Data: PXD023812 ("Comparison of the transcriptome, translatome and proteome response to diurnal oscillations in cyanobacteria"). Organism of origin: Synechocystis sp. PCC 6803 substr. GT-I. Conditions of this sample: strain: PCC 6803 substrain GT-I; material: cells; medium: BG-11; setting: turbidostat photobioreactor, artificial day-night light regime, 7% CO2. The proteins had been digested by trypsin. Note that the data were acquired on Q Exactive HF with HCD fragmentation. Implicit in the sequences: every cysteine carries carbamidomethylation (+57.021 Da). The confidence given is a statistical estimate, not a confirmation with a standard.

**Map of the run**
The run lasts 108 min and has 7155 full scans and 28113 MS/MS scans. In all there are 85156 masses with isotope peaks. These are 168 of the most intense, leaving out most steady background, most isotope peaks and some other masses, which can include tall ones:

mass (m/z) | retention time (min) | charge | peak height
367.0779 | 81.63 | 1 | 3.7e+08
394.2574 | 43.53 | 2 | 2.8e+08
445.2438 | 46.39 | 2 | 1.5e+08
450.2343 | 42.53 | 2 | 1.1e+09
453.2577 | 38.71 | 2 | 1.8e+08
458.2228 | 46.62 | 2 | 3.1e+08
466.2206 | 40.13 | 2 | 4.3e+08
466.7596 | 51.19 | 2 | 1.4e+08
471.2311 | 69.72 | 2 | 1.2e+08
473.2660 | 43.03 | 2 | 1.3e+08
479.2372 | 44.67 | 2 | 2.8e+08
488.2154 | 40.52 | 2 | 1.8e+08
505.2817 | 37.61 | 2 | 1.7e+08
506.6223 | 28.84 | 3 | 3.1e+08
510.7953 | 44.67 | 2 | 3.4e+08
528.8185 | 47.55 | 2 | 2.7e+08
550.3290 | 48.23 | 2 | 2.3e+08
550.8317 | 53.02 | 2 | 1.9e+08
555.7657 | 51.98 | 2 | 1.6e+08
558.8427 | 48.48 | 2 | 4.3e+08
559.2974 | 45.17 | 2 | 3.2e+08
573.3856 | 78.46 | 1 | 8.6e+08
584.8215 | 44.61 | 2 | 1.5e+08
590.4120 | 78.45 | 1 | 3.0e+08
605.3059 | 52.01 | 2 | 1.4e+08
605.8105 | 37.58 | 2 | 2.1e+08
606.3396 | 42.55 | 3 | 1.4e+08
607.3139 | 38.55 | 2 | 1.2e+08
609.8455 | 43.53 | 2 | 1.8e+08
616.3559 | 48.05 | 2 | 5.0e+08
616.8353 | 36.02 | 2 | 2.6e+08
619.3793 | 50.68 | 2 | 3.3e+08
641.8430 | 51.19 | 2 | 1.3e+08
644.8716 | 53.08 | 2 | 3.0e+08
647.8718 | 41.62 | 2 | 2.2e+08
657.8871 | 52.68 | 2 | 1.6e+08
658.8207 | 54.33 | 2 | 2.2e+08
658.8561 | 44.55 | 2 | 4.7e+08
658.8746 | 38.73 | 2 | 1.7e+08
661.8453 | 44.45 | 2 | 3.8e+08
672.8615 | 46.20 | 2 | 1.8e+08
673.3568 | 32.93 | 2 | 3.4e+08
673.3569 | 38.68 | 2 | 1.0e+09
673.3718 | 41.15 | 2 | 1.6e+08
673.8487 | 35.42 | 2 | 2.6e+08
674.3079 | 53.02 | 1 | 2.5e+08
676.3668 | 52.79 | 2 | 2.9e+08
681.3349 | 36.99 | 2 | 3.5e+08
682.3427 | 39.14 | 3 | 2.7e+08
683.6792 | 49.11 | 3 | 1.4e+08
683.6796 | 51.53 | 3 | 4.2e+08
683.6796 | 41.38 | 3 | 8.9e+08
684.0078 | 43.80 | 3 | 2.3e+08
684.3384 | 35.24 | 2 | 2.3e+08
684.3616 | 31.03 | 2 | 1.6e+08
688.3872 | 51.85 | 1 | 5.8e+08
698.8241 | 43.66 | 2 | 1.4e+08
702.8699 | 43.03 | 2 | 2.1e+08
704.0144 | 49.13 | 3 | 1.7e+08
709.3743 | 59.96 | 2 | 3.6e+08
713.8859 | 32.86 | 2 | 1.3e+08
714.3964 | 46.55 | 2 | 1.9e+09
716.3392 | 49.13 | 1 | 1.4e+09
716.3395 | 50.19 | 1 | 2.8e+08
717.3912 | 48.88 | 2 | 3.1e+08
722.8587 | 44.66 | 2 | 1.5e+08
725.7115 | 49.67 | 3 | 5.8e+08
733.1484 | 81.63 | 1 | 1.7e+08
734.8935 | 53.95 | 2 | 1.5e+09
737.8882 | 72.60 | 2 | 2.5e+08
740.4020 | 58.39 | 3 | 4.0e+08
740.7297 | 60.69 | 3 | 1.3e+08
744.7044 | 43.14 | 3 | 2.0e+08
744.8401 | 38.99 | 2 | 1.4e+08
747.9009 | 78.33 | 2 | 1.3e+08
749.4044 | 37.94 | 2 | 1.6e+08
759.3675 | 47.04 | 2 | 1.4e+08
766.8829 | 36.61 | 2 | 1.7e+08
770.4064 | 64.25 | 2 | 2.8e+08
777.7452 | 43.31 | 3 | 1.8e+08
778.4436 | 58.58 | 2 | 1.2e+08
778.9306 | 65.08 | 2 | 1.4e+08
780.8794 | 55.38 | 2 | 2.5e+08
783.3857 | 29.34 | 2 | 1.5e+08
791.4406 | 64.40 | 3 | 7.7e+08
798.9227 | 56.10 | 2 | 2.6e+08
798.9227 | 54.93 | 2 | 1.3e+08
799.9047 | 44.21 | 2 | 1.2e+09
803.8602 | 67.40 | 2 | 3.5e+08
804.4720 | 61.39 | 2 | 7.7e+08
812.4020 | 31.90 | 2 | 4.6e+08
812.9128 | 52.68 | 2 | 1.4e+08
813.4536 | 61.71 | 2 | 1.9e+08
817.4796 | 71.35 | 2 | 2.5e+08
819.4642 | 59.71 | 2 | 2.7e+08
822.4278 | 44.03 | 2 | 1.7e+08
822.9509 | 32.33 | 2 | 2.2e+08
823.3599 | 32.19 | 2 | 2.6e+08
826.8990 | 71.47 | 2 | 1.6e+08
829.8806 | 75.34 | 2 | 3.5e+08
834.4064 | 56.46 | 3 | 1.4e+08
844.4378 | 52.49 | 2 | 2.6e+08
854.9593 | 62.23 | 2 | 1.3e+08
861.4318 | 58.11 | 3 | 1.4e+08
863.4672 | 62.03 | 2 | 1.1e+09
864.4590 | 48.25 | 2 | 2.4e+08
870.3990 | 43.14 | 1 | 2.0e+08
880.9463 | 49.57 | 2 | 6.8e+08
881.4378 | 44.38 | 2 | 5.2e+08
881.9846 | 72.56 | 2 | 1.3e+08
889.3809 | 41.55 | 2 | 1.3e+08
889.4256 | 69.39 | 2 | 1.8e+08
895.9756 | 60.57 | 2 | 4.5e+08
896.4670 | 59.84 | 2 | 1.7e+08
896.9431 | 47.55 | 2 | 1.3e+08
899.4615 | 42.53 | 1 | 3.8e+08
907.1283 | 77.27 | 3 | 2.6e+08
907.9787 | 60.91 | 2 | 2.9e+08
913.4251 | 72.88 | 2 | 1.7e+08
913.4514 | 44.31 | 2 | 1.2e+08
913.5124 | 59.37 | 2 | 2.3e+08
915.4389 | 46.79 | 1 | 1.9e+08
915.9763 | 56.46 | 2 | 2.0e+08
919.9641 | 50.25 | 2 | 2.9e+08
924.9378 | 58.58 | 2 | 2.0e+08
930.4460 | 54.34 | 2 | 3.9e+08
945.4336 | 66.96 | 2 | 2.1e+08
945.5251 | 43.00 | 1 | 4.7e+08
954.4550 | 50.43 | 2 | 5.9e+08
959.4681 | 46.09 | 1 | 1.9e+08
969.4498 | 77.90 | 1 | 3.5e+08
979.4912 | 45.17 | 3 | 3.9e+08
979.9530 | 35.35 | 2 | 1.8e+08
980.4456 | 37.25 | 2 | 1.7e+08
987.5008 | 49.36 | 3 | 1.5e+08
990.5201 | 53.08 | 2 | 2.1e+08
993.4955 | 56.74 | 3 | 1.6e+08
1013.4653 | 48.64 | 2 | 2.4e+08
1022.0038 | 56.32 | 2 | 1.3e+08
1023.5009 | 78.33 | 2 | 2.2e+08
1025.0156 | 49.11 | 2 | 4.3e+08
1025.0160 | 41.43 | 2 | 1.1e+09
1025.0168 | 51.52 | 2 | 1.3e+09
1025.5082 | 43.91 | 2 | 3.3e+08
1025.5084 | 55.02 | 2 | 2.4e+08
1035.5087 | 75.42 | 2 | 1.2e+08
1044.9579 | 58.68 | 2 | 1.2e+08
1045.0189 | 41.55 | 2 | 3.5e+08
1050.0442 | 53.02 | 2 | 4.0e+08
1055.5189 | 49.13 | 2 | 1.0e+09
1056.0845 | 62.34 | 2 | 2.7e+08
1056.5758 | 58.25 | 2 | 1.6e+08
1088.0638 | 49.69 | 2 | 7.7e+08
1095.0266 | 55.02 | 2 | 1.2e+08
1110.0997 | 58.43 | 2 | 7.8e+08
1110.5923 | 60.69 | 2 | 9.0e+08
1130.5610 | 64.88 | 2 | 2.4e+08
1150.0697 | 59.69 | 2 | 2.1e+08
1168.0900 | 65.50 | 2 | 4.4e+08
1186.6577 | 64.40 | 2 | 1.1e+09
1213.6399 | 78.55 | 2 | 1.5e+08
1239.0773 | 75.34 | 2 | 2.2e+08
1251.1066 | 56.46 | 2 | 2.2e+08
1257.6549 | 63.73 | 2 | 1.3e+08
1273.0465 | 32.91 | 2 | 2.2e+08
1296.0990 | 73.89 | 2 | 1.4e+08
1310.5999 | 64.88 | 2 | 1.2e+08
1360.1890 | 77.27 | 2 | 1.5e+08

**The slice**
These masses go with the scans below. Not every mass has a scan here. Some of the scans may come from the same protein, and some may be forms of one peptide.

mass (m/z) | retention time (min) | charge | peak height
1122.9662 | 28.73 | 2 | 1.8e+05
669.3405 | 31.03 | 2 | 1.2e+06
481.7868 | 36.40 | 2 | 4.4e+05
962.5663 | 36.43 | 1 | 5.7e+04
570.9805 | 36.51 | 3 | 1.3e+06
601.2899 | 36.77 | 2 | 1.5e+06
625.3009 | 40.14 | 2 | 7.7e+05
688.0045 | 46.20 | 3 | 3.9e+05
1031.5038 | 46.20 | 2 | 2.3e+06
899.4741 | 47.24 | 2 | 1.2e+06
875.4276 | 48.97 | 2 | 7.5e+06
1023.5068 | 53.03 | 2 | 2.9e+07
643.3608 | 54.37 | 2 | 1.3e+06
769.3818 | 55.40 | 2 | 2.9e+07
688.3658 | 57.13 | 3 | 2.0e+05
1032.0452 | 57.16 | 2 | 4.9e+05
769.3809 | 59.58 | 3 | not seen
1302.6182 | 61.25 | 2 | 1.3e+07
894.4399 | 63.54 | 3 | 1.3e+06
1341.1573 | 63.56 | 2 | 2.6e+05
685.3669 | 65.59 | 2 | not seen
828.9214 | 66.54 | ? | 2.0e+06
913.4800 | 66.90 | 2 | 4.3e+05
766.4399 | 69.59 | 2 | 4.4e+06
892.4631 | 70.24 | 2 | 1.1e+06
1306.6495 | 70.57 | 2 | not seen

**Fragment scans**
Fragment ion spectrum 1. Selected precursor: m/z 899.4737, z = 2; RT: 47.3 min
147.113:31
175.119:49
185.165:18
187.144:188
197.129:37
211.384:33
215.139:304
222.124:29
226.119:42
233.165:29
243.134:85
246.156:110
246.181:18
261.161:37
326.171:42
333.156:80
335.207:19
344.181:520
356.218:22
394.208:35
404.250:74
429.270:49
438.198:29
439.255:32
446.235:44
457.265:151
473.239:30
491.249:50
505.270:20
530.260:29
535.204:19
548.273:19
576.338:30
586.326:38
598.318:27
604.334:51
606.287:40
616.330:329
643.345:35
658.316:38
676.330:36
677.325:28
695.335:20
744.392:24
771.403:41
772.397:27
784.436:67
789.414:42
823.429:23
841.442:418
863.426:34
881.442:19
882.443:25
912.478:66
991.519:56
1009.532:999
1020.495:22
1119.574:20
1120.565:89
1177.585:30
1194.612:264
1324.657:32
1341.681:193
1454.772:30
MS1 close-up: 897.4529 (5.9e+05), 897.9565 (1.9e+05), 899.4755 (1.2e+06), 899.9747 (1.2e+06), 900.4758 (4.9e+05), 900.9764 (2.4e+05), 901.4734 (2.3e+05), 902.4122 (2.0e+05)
Ion assignments:
147.113 → y1
246.181 → y2
404.250 → y4
616.330 → y6
744.392 → y7
841.442 → y8
912.478 → y9
1009.532 → y10
505.270 → y10^2
1194.612 → y12
1341.681 → y13
1454.772 → y14
215.139 → b2
344.181 → b3
457.265 → b4
604.334 → b5
789.414 → b7
598.318 → y6-18
823.429 → y8-18
991.519 → y10-18
1119.574 → y11-18
1120.565 → y11-17
1177.585 → y12-17
1324.657 → y13-17
197.129 → b2-18
326.171 → b3-18
439.255 → b4-18
586.326 → b5-18
643.345 → b6-18
771.403 → b7-18
187.144 → a2
429.270 → a4
576.338 → a5
226.119 → internal-QP
233.165 → internal-IF-28
243.134 → internal-LE
261.161 → internal-IF
333.156 → internal-FGQ
356.218 → internal-LEI
394.208 → internal-QPAP
438.198 → internal-PQPD
606.287 → internal-PAPQPD
Likeliest peptide: TLEIFGQPAPQPDGTVK (0.99)
Protein: Type I site-specific deoxyribonuclease chain R (sll8049, Q6ZE43)

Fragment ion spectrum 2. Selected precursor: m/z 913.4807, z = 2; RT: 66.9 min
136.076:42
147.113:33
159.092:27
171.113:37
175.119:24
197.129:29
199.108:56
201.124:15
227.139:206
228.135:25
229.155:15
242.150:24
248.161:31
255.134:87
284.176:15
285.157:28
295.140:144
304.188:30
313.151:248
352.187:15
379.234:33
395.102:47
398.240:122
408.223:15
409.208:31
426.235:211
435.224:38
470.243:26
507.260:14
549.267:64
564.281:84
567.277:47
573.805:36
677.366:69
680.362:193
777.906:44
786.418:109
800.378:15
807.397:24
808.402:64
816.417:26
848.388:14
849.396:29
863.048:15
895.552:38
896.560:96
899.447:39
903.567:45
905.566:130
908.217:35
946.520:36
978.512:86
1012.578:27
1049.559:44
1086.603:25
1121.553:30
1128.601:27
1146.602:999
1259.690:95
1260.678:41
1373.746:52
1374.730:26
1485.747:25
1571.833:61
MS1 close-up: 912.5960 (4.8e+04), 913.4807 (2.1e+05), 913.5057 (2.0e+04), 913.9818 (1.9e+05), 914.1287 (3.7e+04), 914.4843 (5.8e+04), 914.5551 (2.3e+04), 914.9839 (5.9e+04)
Ion assignments:
147.113 → y1
248.161 → y2
507.260 → y4
564.281 → y5
677.366 → y6
808.402 → y7
978.512 → y9
1049.559 → y10
1146.602 → y11
573.805 → y11^2
1259.690 → y12
1571.833 → y15
786.418 → y15^2
255.134 → b2
352.187 → b3
567.277 → b5
680.362 → b6
1128.601 → y11-18
777.906 → y15-17^2
435.224 → b4-18
549.267 → b5-18
227.139 → a2
171.113 → internal-GL
199.108 → internal-PT
201.124 → internal-VT
228.135 → internal-NL
242.150 → internal-AGL
295.140 → internal-PTN-18
313.151 → internal-PTN
426.235 → internal-LPTN
470.243 → internal-PAGLM
Likeliest peptide: [Delta:H(2)C(2)]-DLPTNLPAGLMLGCVTK (0.90)
Protein: Porphobilinogen deaminase (hemC, P73660)

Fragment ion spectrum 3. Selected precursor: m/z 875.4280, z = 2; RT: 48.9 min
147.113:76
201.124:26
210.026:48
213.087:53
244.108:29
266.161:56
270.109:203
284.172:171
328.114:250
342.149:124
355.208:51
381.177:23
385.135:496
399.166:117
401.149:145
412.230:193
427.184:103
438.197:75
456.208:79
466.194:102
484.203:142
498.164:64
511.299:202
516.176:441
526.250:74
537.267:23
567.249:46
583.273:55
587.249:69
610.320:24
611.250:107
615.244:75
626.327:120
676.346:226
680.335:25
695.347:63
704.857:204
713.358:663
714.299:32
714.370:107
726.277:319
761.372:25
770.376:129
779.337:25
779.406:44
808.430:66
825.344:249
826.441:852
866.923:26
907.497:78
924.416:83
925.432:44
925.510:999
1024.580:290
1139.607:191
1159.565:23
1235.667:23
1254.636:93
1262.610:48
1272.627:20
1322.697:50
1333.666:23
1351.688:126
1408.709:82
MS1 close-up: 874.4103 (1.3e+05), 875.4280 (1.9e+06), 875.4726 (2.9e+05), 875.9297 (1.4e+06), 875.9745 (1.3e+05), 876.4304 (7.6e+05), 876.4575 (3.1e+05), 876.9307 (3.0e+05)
Ion assignments:
147.113 → y1
284.172 → y2
355.208 → y3
412.230 → y4
511.299 → y5
626.327 → y6
713.358 → y7
826.441 → y8
925.510 → y9
1024.580 → y10
1139.607 → y11
1254.636 → y12
1351.688 → y13
676.346 → y13^2
1408.709 → y14
704.857 → y14^2
770.376 → y15^2
342.149 → b3
399.166 → b4
611.250 → b6
726.277 → b7
825.344 → b8
924.416 → b9
266.161 → y2-18
695.347 → y7-18
808.430 → y8-18
907.497 → y9-18
1333.666 → y13-18
761.372 → y15-18^2
201.124 → internal-IS
213.087 → internal-PD
270.109 → internal-GPD
328.114 → internal-PDD
385.135 → internal-GPDD
401.149 → internal-MGPD
427.184 → internal-PDDV
526.250 → internal-PDDVV
Likeliest peptide: [Gln->pyro-Glu]-QVMGPDDVVISDVGAHK (0.99)
Protein: Acetolactate synthase (ilvB, P73918)

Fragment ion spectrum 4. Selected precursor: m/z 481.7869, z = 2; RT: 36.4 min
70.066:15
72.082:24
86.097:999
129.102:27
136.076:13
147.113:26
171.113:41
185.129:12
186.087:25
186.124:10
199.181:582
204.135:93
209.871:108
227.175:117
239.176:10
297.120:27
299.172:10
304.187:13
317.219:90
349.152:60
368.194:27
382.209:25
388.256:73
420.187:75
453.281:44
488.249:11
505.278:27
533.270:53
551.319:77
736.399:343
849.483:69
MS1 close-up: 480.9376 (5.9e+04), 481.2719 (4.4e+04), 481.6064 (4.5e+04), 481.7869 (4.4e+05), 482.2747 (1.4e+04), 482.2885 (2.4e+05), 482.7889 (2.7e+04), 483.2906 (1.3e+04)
Ion assignments:
147.113 → y1
204.135 → y2
317.219 → y3
388.256 → y4
551.319 → y5
736.399 → y7
849.483 → y8
227.175 → b2
129.102 → y1-18
186.124 → y2-18
199.181 → a2
171.113 → internal-LG
185.129 → internal-AL
186.087 → internal-GQ
299.172 → internal-LGQ
349.152 → internal-GQY
420.187 → internal-GQYA
86.097 → imm L/I
136.076 → imm Y
Likeliest peptide: LLGQYALGK (0.99)
Protein: Processing protease (sll2009, P73669)

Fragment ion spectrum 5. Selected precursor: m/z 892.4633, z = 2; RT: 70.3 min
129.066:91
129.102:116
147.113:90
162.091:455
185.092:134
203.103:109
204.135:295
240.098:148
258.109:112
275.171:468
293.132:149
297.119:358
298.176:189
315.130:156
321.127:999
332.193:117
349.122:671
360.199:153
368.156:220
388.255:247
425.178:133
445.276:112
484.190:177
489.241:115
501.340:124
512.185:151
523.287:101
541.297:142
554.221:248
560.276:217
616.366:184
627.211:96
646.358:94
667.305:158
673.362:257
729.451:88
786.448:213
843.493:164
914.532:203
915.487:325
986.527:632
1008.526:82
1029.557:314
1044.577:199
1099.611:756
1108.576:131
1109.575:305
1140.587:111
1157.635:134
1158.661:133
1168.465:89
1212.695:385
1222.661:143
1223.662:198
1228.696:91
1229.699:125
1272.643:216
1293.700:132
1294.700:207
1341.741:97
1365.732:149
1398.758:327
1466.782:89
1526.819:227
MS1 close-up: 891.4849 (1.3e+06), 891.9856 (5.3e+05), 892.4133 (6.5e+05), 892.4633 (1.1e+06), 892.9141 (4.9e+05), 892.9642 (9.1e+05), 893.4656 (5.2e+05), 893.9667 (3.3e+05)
Ion assignments:
360.199 → y4
489.241 → y5
560.276 → y6
673.362 → y7
786.448 → y8
915.487 → y9
986.527 → y10
1099.611 → y11
1212.695 → y12
1341.741 → y13
1398.758 → y14
1526.819 → y16
258.109 → b2
315.130 → b3
240.098 → b2-18
297.119 → b3-18
368.156 → b4-18
425.178 → b5-18
554.221 → b6-18
667.305 → b7-18
Likeliest peptide: EQGAGEILAEILAEAGRG (0.99)
Protein: Porphobilinogen deaminase (hemC, P73660)

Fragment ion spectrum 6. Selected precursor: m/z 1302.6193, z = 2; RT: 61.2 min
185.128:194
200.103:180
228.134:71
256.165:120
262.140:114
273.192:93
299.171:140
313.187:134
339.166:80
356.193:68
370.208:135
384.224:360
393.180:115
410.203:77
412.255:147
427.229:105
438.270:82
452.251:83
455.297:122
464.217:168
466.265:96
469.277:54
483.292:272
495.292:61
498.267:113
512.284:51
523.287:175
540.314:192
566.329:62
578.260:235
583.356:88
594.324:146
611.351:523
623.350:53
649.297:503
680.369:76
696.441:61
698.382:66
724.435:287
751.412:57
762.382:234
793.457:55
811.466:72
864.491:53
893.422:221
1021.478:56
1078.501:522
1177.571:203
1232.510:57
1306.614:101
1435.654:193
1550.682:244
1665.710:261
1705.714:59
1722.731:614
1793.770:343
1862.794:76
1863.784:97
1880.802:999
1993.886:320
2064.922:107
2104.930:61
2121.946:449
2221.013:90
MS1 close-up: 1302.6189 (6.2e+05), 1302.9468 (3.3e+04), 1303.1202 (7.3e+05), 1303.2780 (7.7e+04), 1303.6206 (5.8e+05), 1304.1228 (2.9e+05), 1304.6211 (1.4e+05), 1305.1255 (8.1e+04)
Ion assignments: no assignments
Likeliest peptide: unidentified

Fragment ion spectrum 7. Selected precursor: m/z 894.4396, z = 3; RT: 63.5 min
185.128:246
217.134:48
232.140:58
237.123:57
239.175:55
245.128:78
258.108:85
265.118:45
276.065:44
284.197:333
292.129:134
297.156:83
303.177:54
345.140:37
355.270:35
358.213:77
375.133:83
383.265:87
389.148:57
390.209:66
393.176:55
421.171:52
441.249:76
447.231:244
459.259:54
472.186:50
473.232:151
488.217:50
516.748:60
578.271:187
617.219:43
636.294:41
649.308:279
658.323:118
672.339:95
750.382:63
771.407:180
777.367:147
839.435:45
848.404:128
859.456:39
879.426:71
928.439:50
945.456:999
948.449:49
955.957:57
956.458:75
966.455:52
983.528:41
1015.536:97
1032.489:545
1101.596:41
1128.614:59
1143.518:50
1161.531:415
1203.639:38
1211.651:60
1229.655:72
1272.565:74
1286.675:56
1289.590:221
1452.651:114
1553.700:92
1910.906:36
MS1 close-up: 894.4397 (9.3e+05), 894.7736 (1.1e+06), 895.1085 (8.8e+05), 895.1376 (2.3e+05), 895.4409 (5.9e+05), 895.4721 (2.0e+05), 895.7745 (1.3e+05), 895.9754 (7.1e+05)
Ion assignments:
232.140 → y2
303.177 → y3
390.209 → y4
447.231 → y5
578.271 → y6
649.308 → y7
777.367 → y8
848.404 → y9
945.456 → y10
473.232 → y10^2
1032.489 → y11
516.748 → y11^2
1161.531 → y12
1289.590 → y13
1452.651 → y14
1553.700 → y15
1910.906 → y18
955.957 → y18^2
185.128 → b2
284.197 → b3
383.265 → b4
658.323 → b6
771.407 → b7
1015.536 → b9
1128.614 → b10
1229.655 → b11
1143.518 → y12-18
1272.565 → y13-17
636.294 → y13-18^2
1211.651 → b11-18
355.270 → a4
217.134 → internal-PF-28
237.123 → internal-TY-28
245.128 → internal-PF
258.108 → internal-QE
265.118 → internal-TY
276.065 → internal-CD
292.129 → internal-YQ
297.156 → internal-PAQ
345.140 → internal-QES
358.213 → internal-LPF
375.133 → internal-VCD
389.148 → internal-CDL
393.176 → internal-TYQ
421.171 → internal-YQE
459.259 → internal-PFLT
488.217 → internal-VCDL
750.382 → internal-PFLTYQ
956.458 → y18^2 iso1
Likeliest peptide: ALVVCDLPFLTYQESPAQAMGSAGR (0.99)
Protein: 3-methyl-2-oxobutanoate hydroxymethyltransferase (panB, P52997)

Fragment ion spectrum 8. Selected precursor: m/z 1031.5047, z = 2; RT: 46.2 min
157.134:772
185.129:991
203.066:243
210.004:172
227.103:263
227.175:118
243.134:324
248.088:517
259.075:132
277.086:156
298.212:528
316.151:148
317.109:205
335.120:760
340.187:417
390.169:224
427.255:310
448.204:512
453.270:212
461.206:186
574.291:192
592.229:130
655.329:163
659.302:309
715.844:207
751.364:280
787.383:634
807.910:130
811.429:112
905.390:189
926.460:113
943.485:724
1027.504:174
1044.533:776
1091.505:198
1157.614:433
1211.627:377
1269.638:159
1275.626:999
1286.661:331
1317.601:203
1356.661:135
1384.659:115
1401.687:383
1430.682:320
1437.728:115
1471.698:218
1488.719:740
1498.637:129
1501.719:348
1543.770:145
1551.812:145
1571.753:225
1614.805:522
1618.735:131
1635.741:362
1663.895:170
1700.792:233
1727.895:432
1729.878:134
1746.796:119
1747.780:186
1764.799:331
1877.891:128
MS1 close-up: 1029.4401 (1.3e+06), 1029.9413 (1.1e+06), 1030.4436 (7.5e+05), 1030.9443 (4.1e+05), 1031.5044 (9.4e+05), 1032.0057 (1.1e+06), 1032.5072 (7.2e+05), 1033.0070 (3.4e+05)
Ion assignments:
248.088 → y2
335.120 → y3
448.204 → y4
787.383 → y7
943.485 → y8
1044.533 → y9
1157.614 → y10
1286.661 → y11
1401.687 → y12
1488.719 → y13
1635.741 → y14
1764.799 → y15
1877.891 → y16
185.129 → b2
298.212 → b3
427.255 → b4
574.291 → b5
905.390 → b8
1275.626 → b11
1501.719 → b13
751.364 → b13^2
1614.805 → b14
807.910 → b14^2
1727.895 → b15
317.109 → y3-18
926.460 → y8-17
1027.504 → y9-17
1269.638 → y11-17
1384.659 → y12-17
1471.698 → y13-17
1571.753 → y14-64
1618.735 → y14-17
1700.792 → y15-64
1746.796 → y15-18
1747.780 → y15-17
1211.627 → b11-64
1437.728 → b13-64
1663.895 → b15-64
157.134 → a2
203.066 → internal-SD
227.103 → internal-PE
227.175 → internal-II
243.134 → internal-IE
259.075 → internal-EM[Oxidation]-18
277.086 → internal-EM[Oxidation]
316.151 → internal-ISD
340.187 → internal-PEI
390.169 → internal-IEM[Oxidation]
453.270 → internal-PEII
655.329 → internal-PEIISD
Likeliest peptide: AIIEM[Oxidation]SDELTRPEIISDN (0.99)
Protein: DNA-directed RNA polymerase subunit omega (rpoZ, P74352)

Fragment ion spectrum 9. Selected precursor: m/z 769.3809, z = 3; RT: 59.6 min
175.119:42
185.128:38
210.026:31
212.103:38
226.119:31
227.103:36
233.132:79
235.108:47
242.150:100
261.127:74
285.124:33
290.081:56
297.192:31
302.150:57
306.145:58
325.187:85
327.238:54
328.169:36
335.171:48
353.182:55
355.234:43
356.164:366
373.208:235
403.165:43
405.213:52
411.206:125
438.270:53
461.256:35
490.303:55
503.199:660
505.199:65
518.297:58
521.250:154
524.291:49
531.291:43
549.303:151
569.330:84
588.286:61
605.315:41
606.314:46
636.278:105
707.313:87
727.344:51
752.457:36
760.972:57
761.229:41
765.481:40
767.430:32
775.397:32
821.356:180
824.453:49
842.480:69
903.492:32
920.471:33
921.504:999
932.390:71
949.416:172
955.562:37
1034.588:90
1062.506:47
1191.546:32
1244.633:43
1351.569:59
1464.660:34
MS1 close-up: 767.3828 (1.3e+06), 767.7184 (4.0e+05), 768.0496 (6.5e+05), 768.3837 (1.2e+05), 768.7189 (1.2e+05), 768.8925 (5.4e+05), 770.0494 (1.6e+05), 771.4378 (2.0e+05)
Ion assignments:
175.119 → y1
521.250 → y5
261.127 → y5^2
636.278 → y6
707.313 → y7
821.356 → y8
949.416 → y9
1062.506 → y10
1191.546 → y11
1351.569 → y12
1464.660 → y13
185.128 → b2
242.150 → b3
355.234 → b4
518.297 → b5
842.480 → b9
955.562 → b10
1244.633 → b12
932.390 → y9-17
327.238 → a4
490.303 → a5
226.119 → internal-PAG
325.187 → internal-PAGV
403.165 → internal-ICE
405.213 → internal-AGLY
438.270 → internal-PAGVI
Likeliest peptide: LAGLYPAGVICEIQNADGSMAR (0.99)
Protein: Riboflavin biosynthesis protein RibBA (ribBA, P74104)

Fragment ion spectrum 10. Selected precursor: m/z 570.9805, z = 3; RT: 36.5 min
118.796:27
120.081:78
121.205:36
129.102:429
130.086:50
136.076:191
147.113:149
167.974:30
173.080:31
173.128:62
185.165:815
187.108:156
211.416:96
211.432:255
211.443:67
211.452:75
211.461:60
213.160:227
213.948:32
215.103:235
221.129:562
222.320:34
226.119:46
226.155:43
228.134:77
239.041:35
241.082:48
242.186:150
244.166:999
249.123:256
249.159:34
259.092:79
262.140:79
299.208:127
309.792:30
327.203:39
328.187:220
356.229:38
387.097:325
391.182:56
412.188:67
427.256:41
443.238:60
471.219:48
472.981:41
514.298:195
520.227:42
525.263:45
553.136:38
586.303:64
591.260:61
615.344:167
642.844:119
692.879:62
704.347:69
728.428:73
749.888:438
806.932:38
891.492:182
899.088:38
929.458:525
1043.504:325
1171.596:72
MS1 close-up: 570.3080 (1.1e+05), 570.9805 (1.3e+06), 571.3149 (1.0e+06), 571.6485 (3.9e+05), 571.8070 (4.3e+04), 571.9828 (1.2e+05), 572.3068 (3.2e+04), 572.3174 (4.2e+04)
Ion assignments:
147.113 → y1
262.140 → y2
391.182 → y3
520.227 → y4
591.260 → y5
704.347 → y6
929.458 → y8
1043.504 → y9
1171.596 → y10
586.303 → y10^2
642.844 → y11^2
749.888 → y13^2
213.160 → b2
328.187 → b3
427.256 → b4
129.102 → y1-18
130.086 → y1-17
185.165 → a2
356.229 → internal-LKN
Likeliest peptide: VIDVLKNPQLAEEDK (0.99)
Protein: Circadian clock oscillator protein KaiB1 (kaiB1, P74645)

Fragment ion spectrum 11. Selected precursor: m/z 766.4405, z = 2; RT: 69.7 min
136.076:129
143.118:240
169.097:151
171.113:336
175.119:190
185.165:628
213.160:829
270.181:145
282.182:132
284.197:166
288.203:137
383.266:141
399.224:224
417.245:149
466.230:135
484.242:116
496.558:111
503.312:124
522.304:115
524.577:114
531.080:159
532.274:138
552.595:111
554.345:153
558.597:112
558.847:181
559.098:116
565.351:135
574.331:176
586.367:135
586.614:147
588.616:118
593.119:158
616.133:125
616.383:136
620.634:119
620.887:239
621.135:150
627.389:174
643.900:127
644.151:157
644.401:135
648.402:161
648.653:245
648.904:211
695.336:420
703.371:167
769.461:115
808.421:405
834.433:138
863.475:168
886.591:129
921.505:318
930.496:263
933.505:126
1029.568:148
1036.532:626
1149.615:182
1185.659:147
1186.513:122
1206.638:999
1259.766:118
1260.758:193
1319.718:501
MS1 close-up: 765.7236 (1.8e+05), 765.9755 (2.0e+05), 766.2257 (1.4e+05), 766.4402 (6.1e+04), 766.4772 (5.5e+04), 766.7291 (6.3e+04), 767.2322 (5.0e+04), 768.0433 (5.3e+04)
Ion assignments:
175.119 → y1
288.203 → y2
417.245 → y3
532.274 → y4
695.336 → y5
808.421 → y6
921.505 → y7
1036.532 → y8
1149.615 → y9
1206.638 → y10
1319.718 → y11
213.160 → b2
383.266 → b4
185.165 → a2
143.118 → internal-IG-28
171.113 → internal-IG
284.197 → internal-LIG
399.224 → internal-IGLD
136.076 → imm Y
Likeliest peptide: VLIGLDLLYDEIR (0.99)
Protein: Circadian clock oscillator protein KaiB1 (kaiB1, P74645)

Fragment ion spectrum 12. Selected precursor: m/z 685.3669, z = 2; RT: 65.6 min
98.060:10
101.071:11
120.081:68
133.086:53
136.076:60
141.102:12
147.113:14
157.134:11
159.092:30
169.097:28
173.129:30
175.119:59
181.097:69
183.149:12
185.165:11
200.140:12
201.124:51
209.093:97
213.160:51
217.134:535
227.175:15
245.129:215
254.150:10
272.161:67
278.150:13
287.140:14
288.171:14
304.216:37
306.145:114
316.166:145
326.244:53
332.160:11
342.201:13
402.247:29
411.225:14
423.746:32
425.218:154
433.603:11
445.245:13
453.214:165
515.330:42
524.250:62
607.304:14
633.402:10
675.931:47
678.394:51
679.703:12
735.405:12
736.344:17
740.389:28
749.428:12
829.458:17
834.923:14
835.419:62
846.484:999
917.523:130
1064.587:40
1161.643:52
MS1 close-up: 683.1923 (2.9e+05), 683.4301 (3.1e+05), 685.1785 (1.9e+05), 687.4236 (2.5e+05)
Ion assignments:
175.119 → y1
402.247 → y3
515.330 → y4
678.394 → y5
749.428 → y6
846.484 → y7
423.746 → y7^2
917.523 → y8
1064.587 → y9
1161.643 → y10
209.093 → b2
306.145 → b3
453.214 → b4
524.250 → b5
829.458 → y7-17
181.097 → a2
278.150 → a3
425.218 → a4
141.102 → internal-AP-28
169.097 → internal-AP
217.134 → internal-PF-28
245.129 → internal-PF
316.166 → internal-PFA
332.160 → internal-PAY
445.245 → internal-PAYL
101.071 → imm Q
120.081 → imm F
136.076 → imm Y
Likeliest peptide: [Gln->pyro-Glu]-QPPFAPAYLNLR (0.99)
Protein: 3-methyl-2-oxobutanoate hydroxymethyltransferase (panB, P52997)

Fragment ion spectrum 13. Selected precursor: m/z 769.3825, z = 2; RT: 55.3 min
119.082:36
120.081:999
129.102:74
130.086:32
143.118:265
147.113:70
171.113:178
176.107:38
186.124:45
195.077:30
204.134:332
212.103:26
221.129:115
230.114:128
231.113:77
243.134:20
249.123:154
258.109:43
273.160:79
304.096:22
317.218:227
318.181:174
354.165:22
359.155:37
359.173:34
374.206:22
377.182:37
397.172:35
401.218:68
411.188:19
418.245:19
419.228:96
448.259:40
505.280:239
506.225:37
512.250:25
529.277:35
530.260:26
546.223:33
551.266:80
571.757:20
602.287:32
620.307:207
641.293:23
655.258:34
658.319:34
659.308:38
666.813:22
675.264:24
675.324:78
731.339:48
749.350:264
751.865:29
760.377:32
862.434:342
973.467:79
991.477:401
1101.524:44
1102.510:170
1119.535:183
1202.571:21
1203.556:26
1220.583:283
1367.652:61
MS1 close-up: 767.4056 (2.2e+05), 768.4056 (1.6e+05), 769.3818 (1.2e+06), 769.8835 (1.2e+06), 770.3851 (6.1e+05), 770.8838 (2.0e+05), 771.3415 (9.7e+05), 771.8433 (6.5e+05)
Ion assignments:
147.113 → y1
204.134 → y2
317.218 → y3
448.259 → y4
505.280 → y5
620.307 → y6
749.350 → y7
862.434 → y8
991.477 → y9
1119.535 → y10
1220.583 → y11
1367.652 → y12
171.113 → b2
318.181 → b3
419.228 → b4
129.102 → y1-18
130.086 → y1-17
186.124 → y2-18
731.339 → y7-18
973.467 → y9-18
1101.524 → y10-18
1102.510 → y10-17
551.266 → y10-18^2
1202.571 → y11-18
675.324 → y12-18^2
401.218 → b4-18
529.277 → b5-18
530.260 → b5-17
658.319 → b6-18
659.308 → b6-17
143.118 → a2
760.377 → p-18^2
212.103 → internal-TQ-18
221.129 → internal-FT-28
230.114 → internal-TQ
231.113 → internal-FT-18
243.134 → internal-EL
249.123 → internal-FT
258.109 → internal-QE
304.096 → internal-DGM
359.155 → internal-TQE
359.173 → internal-GMLG
377.182 → internal-FTQ
506.225 → internal-FTQE
120.081 → imm F
Likeliest peptide: GLFTQELEDGMLGK (0.99)
Protein: Porphobilinogen deaminase (hemC, P73660)

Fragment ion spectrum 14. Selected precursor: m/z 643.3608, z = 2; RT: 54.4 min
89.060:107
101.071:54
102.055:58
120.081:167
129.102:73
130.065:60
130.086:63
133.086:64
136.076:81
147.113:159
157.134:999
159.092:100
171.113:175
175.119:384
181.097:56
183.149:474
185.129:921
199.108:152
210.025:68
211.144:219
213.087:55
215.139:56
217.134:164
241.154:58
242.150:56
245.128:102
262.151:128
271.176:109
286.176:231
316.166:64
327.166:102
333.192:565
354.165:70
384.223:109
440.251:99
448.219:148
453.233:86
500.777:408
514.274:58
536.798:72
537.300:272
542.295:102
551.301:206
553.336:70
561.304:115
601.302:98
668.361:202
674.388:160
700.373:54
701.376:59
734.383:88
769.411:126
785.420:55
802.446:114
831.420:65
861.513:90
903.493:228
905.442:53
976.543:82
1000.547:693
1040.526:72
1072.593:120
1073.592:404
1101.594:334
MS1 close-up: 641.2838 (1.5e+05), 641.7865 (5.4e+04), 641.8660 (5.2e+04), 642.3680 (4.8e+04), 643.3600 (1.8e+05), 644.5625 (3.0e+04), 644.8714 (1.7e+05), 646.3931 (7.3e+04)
Ion assignments:
147.113 → y1
333.192 → y2
448.219 → y3
561.304 → y4
674.388 → y5
802.446 → y6
903.493 → y7
1000.547 → y8
500.777 → y8^2
1101.594 → y9
551.301 → y9^2
185.129 → b2
286.176 → b3
129.102 → y1-18
130.086 → y1-17
316.166 → y2-17
785.420 → y6-17
542.295 → y9-18^2
157.134 → a2
171.113 → internal-TP-28
181.097 → internal-TP-18
199.108 → internal-TP
215.139 → internal-IT
242.150 → internal-QL
327.166 → internal-PTQ
440.251 → internal-PTQL
553.336 → internal-PTQLL
668.361 → internal-PTQLLD
101.071 → imm Q
159.092 → imm W
Likeliest peptide: AITPTQLLDWK (0.99)
Protein: 3-methyl-2-oxobutanoate hydroxymethyltransferase (panB, P52997)

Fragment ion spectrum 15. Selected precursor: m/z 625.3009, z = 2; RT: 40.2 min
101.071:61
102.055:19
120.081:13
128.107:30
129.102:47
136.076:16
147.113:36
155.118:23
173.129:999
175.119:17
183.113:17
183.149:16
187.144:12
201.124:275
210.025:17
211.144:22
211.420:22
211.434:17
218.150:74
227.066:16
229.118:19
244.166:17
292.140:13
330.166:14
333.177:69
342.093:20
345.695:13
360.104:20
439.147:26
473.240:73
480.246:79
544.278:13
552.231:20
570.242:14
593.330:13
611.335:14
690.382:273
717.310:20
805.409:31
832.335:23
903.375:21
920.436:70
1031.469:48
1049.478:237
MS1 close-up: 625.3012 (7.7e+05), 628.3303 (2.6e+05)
Ion assignments:
147.113 → y1
218.150 → y2
333.177 → y3
480.246 → y4
593.330 → y5
690.382 → y6
345.695 → y6^2
805.409 → y7
920.436 → y8
1049.478 → y9
201.124 → b2
330.166 → b3
129.102 → y1-18
1031.469 → y9-18
183.113 → b2-18
173.129 → a2
183.149 → internal-PL-28
211.144 → internal-PL
229.118 → internal-VE
342.093 → internal-EDD-18
360.104 → internal-EDD
473.240 → internal-DPLF
544.278 → internal-PLFDA
102.055 → imm E
120.081 → imm F
Likeliest peptide: TVEDDPLFDAK (0.99)
Protein: Type I site-specific deoxyribonuclease chain R (sll8049, Q6ZE43)

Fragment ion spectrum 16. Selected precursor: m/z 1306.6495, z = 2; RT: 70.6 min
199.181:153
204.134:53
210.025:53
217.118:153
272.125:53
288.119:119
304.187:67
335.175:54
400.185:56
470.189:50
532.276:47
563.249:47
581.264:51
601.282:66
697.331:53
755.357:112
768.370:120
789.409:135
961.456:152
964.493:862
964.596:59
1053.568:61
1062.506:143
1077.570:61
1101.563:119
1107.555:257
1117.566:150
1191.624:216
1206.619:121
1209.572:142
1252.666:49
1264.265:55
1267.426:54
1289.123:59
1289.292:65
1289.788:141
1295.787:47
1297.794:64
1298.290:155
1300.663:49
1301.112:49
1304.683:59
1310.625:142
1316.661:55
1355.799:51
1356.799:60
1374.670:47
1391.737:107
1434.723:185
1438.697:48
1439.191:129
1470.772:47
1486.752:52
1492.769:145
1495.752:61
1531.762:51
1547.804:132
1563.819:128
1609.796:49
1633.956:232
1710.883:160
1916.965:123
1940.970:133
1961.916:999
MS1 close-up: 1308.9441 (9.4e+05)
Ion assignments:
204.134 → y2
335.175 → y3
697.331 → y6
768.370 → y7
964.493 → y9
1077.570 → y10
1191.624 → y11
1304.683 → y12
1391.737 → y13
1492.769 → y14
1563.819 → y15
1710.883 → y16
1940.970 → y18
1206.619 → y23^2
272.125 → b3
470.189 → b5-18
755.357 → b8-18
288.119 → internal-EAS
Likeliest peptide: AEASEALTEFATSLNIPVANTFMGK (0.98)
Protein: Acetolactate synthase (ilvB, P73918)

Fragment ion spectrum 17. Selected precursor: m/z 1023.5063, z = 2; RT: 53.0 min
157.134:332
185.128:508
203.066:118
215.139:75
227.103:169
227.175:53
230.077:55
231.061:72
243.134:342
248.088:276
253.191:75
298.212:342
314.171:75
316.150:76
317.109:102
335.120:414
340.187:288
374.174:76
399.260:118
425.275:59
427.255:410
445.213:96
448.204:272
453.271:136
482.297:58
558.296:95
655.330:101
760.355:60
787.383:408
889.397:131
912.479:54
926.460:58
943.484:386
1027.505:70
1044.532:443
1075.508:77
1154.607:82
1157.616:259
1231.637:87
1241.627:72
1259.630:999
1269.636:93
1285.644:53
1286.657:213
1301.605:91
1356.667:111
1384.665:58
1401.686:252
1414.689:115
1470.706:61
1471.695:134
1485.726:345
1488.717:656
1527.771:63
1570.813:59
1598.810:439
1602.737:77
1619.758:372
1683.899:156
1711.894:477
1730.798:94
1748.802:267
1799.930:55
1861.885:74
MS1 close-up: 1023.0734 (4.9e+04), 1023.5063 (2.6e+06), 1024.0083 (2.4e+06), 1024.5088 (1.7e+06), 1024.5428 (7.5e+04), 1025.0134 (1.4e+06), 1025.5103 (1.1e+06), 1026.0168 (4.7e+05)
Compared with scan 8, this peptide measures about 16.00 Da lighter. Shared peaks include scan 8's y4, y7, y8, y9, y10, y11, y12 and y13. Moved by the same mass: scan 8's b5 to 558.296, b8 to 889.397, b11 to 1259.630, b13 to 1485.726, b14 to 1598.810.
Ion assignments:
248.088 → y2
335.120 → y3
448.204 → y4
787.383 → y7
943.484 → y8
1044.532 → y9
1157.616 → y10
1286.657 → y11
1401.686 → y12
1488.717 → y13
1619.758 → y14
1748.802 → y15
1861.885 → y16
185.128 → b2
298.212 → b3
427.255 → b4
558.296 → b5
760.355 → b7
889.397 → b8
1259.630 → b11
1485.726 → b13
1598.810 → b14
1711.894 → b15
230.077 → y2-18
231.061 → y2-17
317.109 → y3-18
926.460 → y8-17
1027.505 → y9-17
1269.636 → y11-17
1384.665 → y12-17
1470.706 → y13-18
1471.695 → y13-17
1602.737 → y14-17
1730.798 → y15-18
1241.627 → b11-18
157.134 → a2
399.260 → a4
1231.637 → a11
1570.813 → a14
1683.899 → a15
203.066 → internal-SD
215.139 → internal-LT
227.103 → internal-PE
227.175 → internal-II
243.134 → internal-IE
316.150 → internal-ISD
340.187 → internal-PEI
374.174 → internal-IEM
453.271 → internal-PEII
655.330 → internal-PEIISD
Likeliest peptide: AIIEMSDELTRPEIISDN (0.99)
Protein: DNA-directed RNA polymerase subunit omega (rpoZ, P74352)

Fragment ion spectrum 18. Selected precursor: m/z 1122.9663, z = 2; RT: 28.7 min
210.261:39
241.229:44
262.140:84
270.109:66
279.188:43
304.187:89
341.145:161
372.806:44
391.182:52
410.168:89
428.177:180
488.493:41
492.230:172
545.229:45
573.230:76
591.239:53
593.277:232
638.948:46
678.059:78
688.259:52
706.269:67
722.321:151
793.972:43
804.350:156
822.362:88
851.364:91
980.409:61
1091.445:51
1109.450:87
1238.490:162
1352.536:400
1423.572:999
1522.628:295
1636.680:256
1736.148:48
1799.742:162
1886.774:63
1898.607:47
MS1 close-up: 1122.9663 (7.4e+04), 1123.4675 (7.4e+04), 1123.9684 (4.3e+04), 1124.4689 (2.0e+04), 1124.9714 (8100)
Ion assignments:
262.140 → y2
391.182 → y3
492.230 → y4
593.277 → y5
722.321 → y6
851.364 → y7
980.409 → y8
1109.450 → y9
1238.490 → y10
1352.536 → y11
1423.572 → y12
1522.628 → y13
1636.680 → y14
1799.742 → y15
1886.774 → y16
822.362 → b8
1091.445 → y9-18
270.109 → b3-18
341.145 → b4-18
428.177 → b5-18
591.239 → b6-18
706.269 → b7-17
804.350 → b8-18
Likeliest peptide: EGTASYNVANEEEEETTEDK (0.99)
Protein: Type I site-specific deoxyribonuclease chain R (sll8049, Q6ZE43)

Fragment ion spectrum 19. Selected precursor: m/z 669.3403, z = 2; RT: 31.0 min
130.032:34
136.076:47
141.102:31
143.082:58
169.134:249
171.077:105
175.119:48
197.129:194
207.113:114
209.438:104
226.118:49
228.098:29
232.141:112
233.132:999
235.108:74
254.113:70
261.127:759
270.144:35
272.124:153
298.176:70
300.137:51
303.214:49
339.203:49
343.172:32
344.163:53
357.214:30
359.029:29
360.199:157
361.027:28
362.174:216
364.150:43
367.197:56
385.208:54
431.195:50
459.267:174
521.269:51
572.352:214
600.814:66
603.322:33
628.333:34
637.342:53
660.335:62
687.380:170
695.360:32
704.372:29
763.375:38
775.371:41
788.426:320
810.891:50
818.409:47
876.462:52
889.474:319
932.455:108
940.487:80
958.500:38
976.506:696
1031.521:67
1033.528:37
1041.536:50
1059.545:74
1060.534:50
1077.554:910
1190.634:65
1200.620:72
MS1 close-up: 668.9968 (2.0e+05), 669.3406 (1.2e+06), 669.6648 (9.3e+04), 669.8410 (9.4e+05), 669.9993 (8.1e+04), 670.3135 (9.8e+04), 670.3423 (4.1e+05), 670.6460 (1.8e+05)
Ion assignments:
175.119 → y1
232.141 → y2
360.199 → y3
459.267 → y4
572.352 → y5
687.380 → y6
788.426 → y7
889.474 → y8
976.506 → y9
1077.554 → y10
1190.634 → y11
261.127 → b2
362.174 → b3
343.172 → y3-17
958.500 → y9-18
1059.545 → y10-18
1060.534 → y10-17
197.129 → b2-64
298.176 → b3-64
344.163 → b3-18
385.208 → b4-64
431.195 → b4-18
233.132 → a2
637.342 → p-64^2
660.335 → p-18^2
Likeliest peptide: M[Oxidation]LTSTTDIVQGR (0.99)
Protein: UPF0145 protein sll118 (sll1118, P73346)

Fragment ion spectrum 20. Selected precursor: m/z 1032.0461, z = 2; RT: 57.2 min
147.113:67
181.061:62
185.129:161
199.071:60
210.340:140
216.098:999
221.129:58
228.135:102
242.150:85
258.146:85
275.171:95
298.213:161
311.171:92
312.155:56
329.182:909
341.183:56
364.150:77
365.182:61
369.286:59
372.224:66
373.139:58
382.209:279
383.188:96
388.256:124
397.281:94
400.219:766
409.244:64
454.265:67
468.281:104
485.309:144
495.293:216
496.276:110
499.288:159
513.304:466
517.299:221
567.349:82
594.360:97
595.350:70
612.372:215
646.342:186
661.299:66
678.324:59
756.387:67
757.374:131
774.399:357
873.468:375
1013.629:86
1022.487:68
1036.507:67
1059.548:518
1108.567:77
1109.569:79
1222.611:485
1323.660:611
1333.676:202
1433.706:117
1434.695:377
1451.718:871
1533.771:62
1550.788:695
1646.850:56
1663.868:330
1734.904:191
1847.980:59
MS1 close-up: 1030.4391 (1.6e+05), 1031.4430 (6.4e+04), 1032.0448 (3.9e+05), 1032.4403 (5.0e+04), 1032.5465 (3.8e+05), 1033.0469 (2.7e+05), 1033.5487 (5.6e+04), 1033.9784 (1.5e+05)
Ion assignments:
147.113 → y1
275.171 → y2
388.256 → y3
517.299 → y4
646.342 → y5
774.399 → y6
873.468 → y7
1059.548 → y8
1222.611 → y9
1323.660 → y10
1451.718 → y11
1550.788 → y12
1663.868 → y13
1734.904 → y14
1847.980 → y15
216.098 → b2
329.182 → b3
400.219 → b4
513.304 → b5
612.372 → b6
258.146 → y2-17
499.288 → y4-18
756.387 → y6-18
757.374 → y6-17
1433.706 → y11-18
1434.695 → y11-17
1533.771 → y12-17
1646.850 → y13-17
199.071 → b2-17
311.171 → b3-18
312.155 → b3-17
382.209 → b4-18
383.188 → b4-17
495.293 → b5-18
496.276 → b5-17
594.360 → b6-18
595.350 → b6-17
372.224 → a4
485.309 → a5
185.129 → internal-LA
228.135 → internal-VQ
242.150 → internal-QL
298.213 → internal-LAL
397.281 → internal-LALV
Likeliest peptide: SQLALVQTYWVQEELQK (0.99)
Protein: Porphobilinogen deaminase (hemC, P73660)

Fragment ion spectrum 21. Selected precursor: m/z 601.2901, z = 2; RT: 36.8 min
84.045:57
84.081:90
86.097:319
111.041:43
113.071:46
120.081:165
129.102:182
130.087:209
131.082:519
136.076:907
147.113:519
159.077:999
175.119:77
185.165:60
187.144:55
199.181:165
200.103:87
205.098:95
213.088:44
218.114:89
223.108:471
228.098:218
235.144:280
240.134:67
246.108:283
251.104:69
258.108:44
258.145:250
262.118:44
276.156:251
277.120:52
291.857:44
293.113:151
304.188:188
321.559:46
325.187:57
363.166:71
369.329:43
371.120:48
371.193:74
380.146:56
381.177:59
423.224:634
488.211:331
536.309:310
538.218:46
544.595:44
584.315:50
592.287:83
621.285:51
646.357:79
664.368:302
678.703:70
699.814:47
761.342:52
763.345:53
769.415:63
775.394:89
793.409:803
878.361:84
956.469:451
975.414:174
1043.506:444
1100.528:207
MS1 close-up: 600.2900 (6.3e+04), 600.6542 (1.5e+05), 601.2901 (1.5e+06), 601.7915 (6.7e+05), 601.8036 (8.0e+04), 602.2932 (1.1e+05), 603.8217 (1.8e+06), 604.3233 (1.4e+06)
Ion assignments:
147.113 → y1
276.156 → y2
423.224 → y3
536.309 → y4
664.368 → y5
793.409 → y6
956.469 → y7
1043.506 → y8
1100.528 → y9
159.077 → b2
246.108 → b3
538.218 → b5
129.102 → y1-18
130.087 → y1-17
258.145 → y2-18
646.357 → y5-18
775.394 → y6-18
228.098 → b3-18
761.342 → b7-18
131.082 → a2
218.114 → a3
592.287 → p-18^2
223.108 → internal-SY-28
251.104 → internal-SY
258.108 → internal-EQ
277.120 → internal-FE
293.113 → internal-YE
371.193 → internal-EQI
380.146 → internal-SYE
84.045 → imm E-18
84.081 → imm K-17
86.097 → imm L/I
120.081 → imm F
136.076 → imm Y
Likeliest peptide: TGSYEQIFEK (0.99)
Protein: UPF0145 protein sll118 (sll1118, P73346)

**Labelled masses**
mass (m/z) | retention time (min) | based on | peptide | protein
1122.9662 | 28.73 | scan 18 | EGTASYNVANEEEEETTEDK | Type I site-specific deoxyribonuclease chain R (Q6ZE43)
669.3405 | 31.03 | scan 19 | M[Oxidation]LTSTTDIVQGR | sll1118
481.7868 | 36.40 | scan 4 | LLGQYALGK | Processing protease (P73669)
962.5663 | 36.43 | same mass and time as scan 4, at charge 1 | LLGQYALGK | Processing protease (P73669)
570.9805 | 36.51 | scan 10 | VIDVLKNPQLAEEDK | kaiB1
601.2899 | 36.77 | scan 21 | TGSYEQIFEK | sll1118
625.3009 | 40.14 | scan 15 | TVEDDPLFDAK | Type I site-specific deoxyribonuclease chain R (Q6ZE43)
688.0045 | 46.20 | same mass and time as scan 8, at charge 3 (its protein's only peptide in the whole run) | AIIEM[Oxidation]SDELTRPEIISDN | rpoZ (rests on one peptide)
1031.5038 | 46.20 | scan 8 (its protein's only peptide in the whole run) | AIIEM[Oxidation]SDELTRPEIISDN | rpoZ (rests on one peptide)
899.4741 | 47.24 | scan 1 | TLEIFGQPAPQPDGTVK | Type I site-specific deoxyribonuclease chain R (Q6ZE43)
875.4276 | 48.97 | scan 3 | [Gln->pyro-Glu]-QVMGPDDVVISDVGAHK | ilvB
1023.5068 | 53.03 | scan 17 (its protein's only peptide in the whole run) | AIIEMSDELTRPEIISDN | rpoZ (rests on one peptide)
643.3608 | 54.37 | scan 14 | AITPTQLLDWK | panB
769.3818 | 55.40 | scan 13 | GLFTQELEDGMLGK | hemC
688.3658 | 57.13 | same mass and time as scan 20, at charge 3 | SQLALVQTYWVQEELQK | hemC
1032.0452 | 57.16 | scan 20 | SQLALVQTYWVQEELQK | hemC
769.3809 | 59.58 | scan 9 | LAGLYPAGVICEIQNADGSMAR | ribBA
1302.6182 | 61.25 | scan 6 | not assigned | -
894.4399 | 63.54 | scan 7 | ALVVCDLPFLTYQESPAQAMGSAGR | panB
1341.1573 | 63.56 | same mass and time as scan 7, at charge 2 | ALVVCDLPFLTYQESPAQAMGSAGR | panB
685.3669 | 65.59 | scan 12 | [Gln->pyro-Glu]-QPPFAPAYLNLR | panB
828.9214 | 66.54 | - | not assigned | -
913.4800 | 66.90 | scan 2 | [Delta:H(2)C(2)]-DLPTNLPAGLMLGCVTK | hemC
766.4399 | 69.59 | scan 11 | VLIGLDLLYDEIR | kaiB1
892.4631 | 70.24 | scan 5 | EQGAGEILAEILAEAGRG | hemC
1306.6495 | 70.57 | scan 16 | AEASEALTEFATSLNIPVANTFMGK | ilvB

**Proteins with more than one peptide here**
- Scans 1, 15 and 18: 3 peptides of Type I site-specific deoxyribonuclease chain R (sll8049, Q6ZE43). These scans cover residues 427-446, 473-489 and 526-536 of its 989 residues.
- Scans 2, 5, 13 and 20: 4 peptides of Porphobilinogen deaminase (hemC, P73660). These scans cover residues 17-33, 64-77, 88-104 and 303-320 of its 320 residues.
- Scans 3 and 16: 2 peptides of Acetolactate synthase (ilvB, P73918). These scans cover residues 213-237 and 370-386 of its 550 residues.
- Scans 7, 12 and 14: 3 peptides of 3-methyl-2-oxobutanoate hydroxymethyltransferase (panB, P52997). These scans cover residues 2-12, 78-102 and 226-237 of its 260 residues.
- Scans 10 and 11: 2 peptides of Circadian clock oscillator protein KaiB1 (kaiB1, P74645). These scans cover residues 44-58 and 86-98 of its 105 residues.
- Scans 19 and 21: 2 peptides of UPF0145 protein sll118 (sll1118, P73346). These scans cover residues 1-12 and 47-56 of its 108 residues.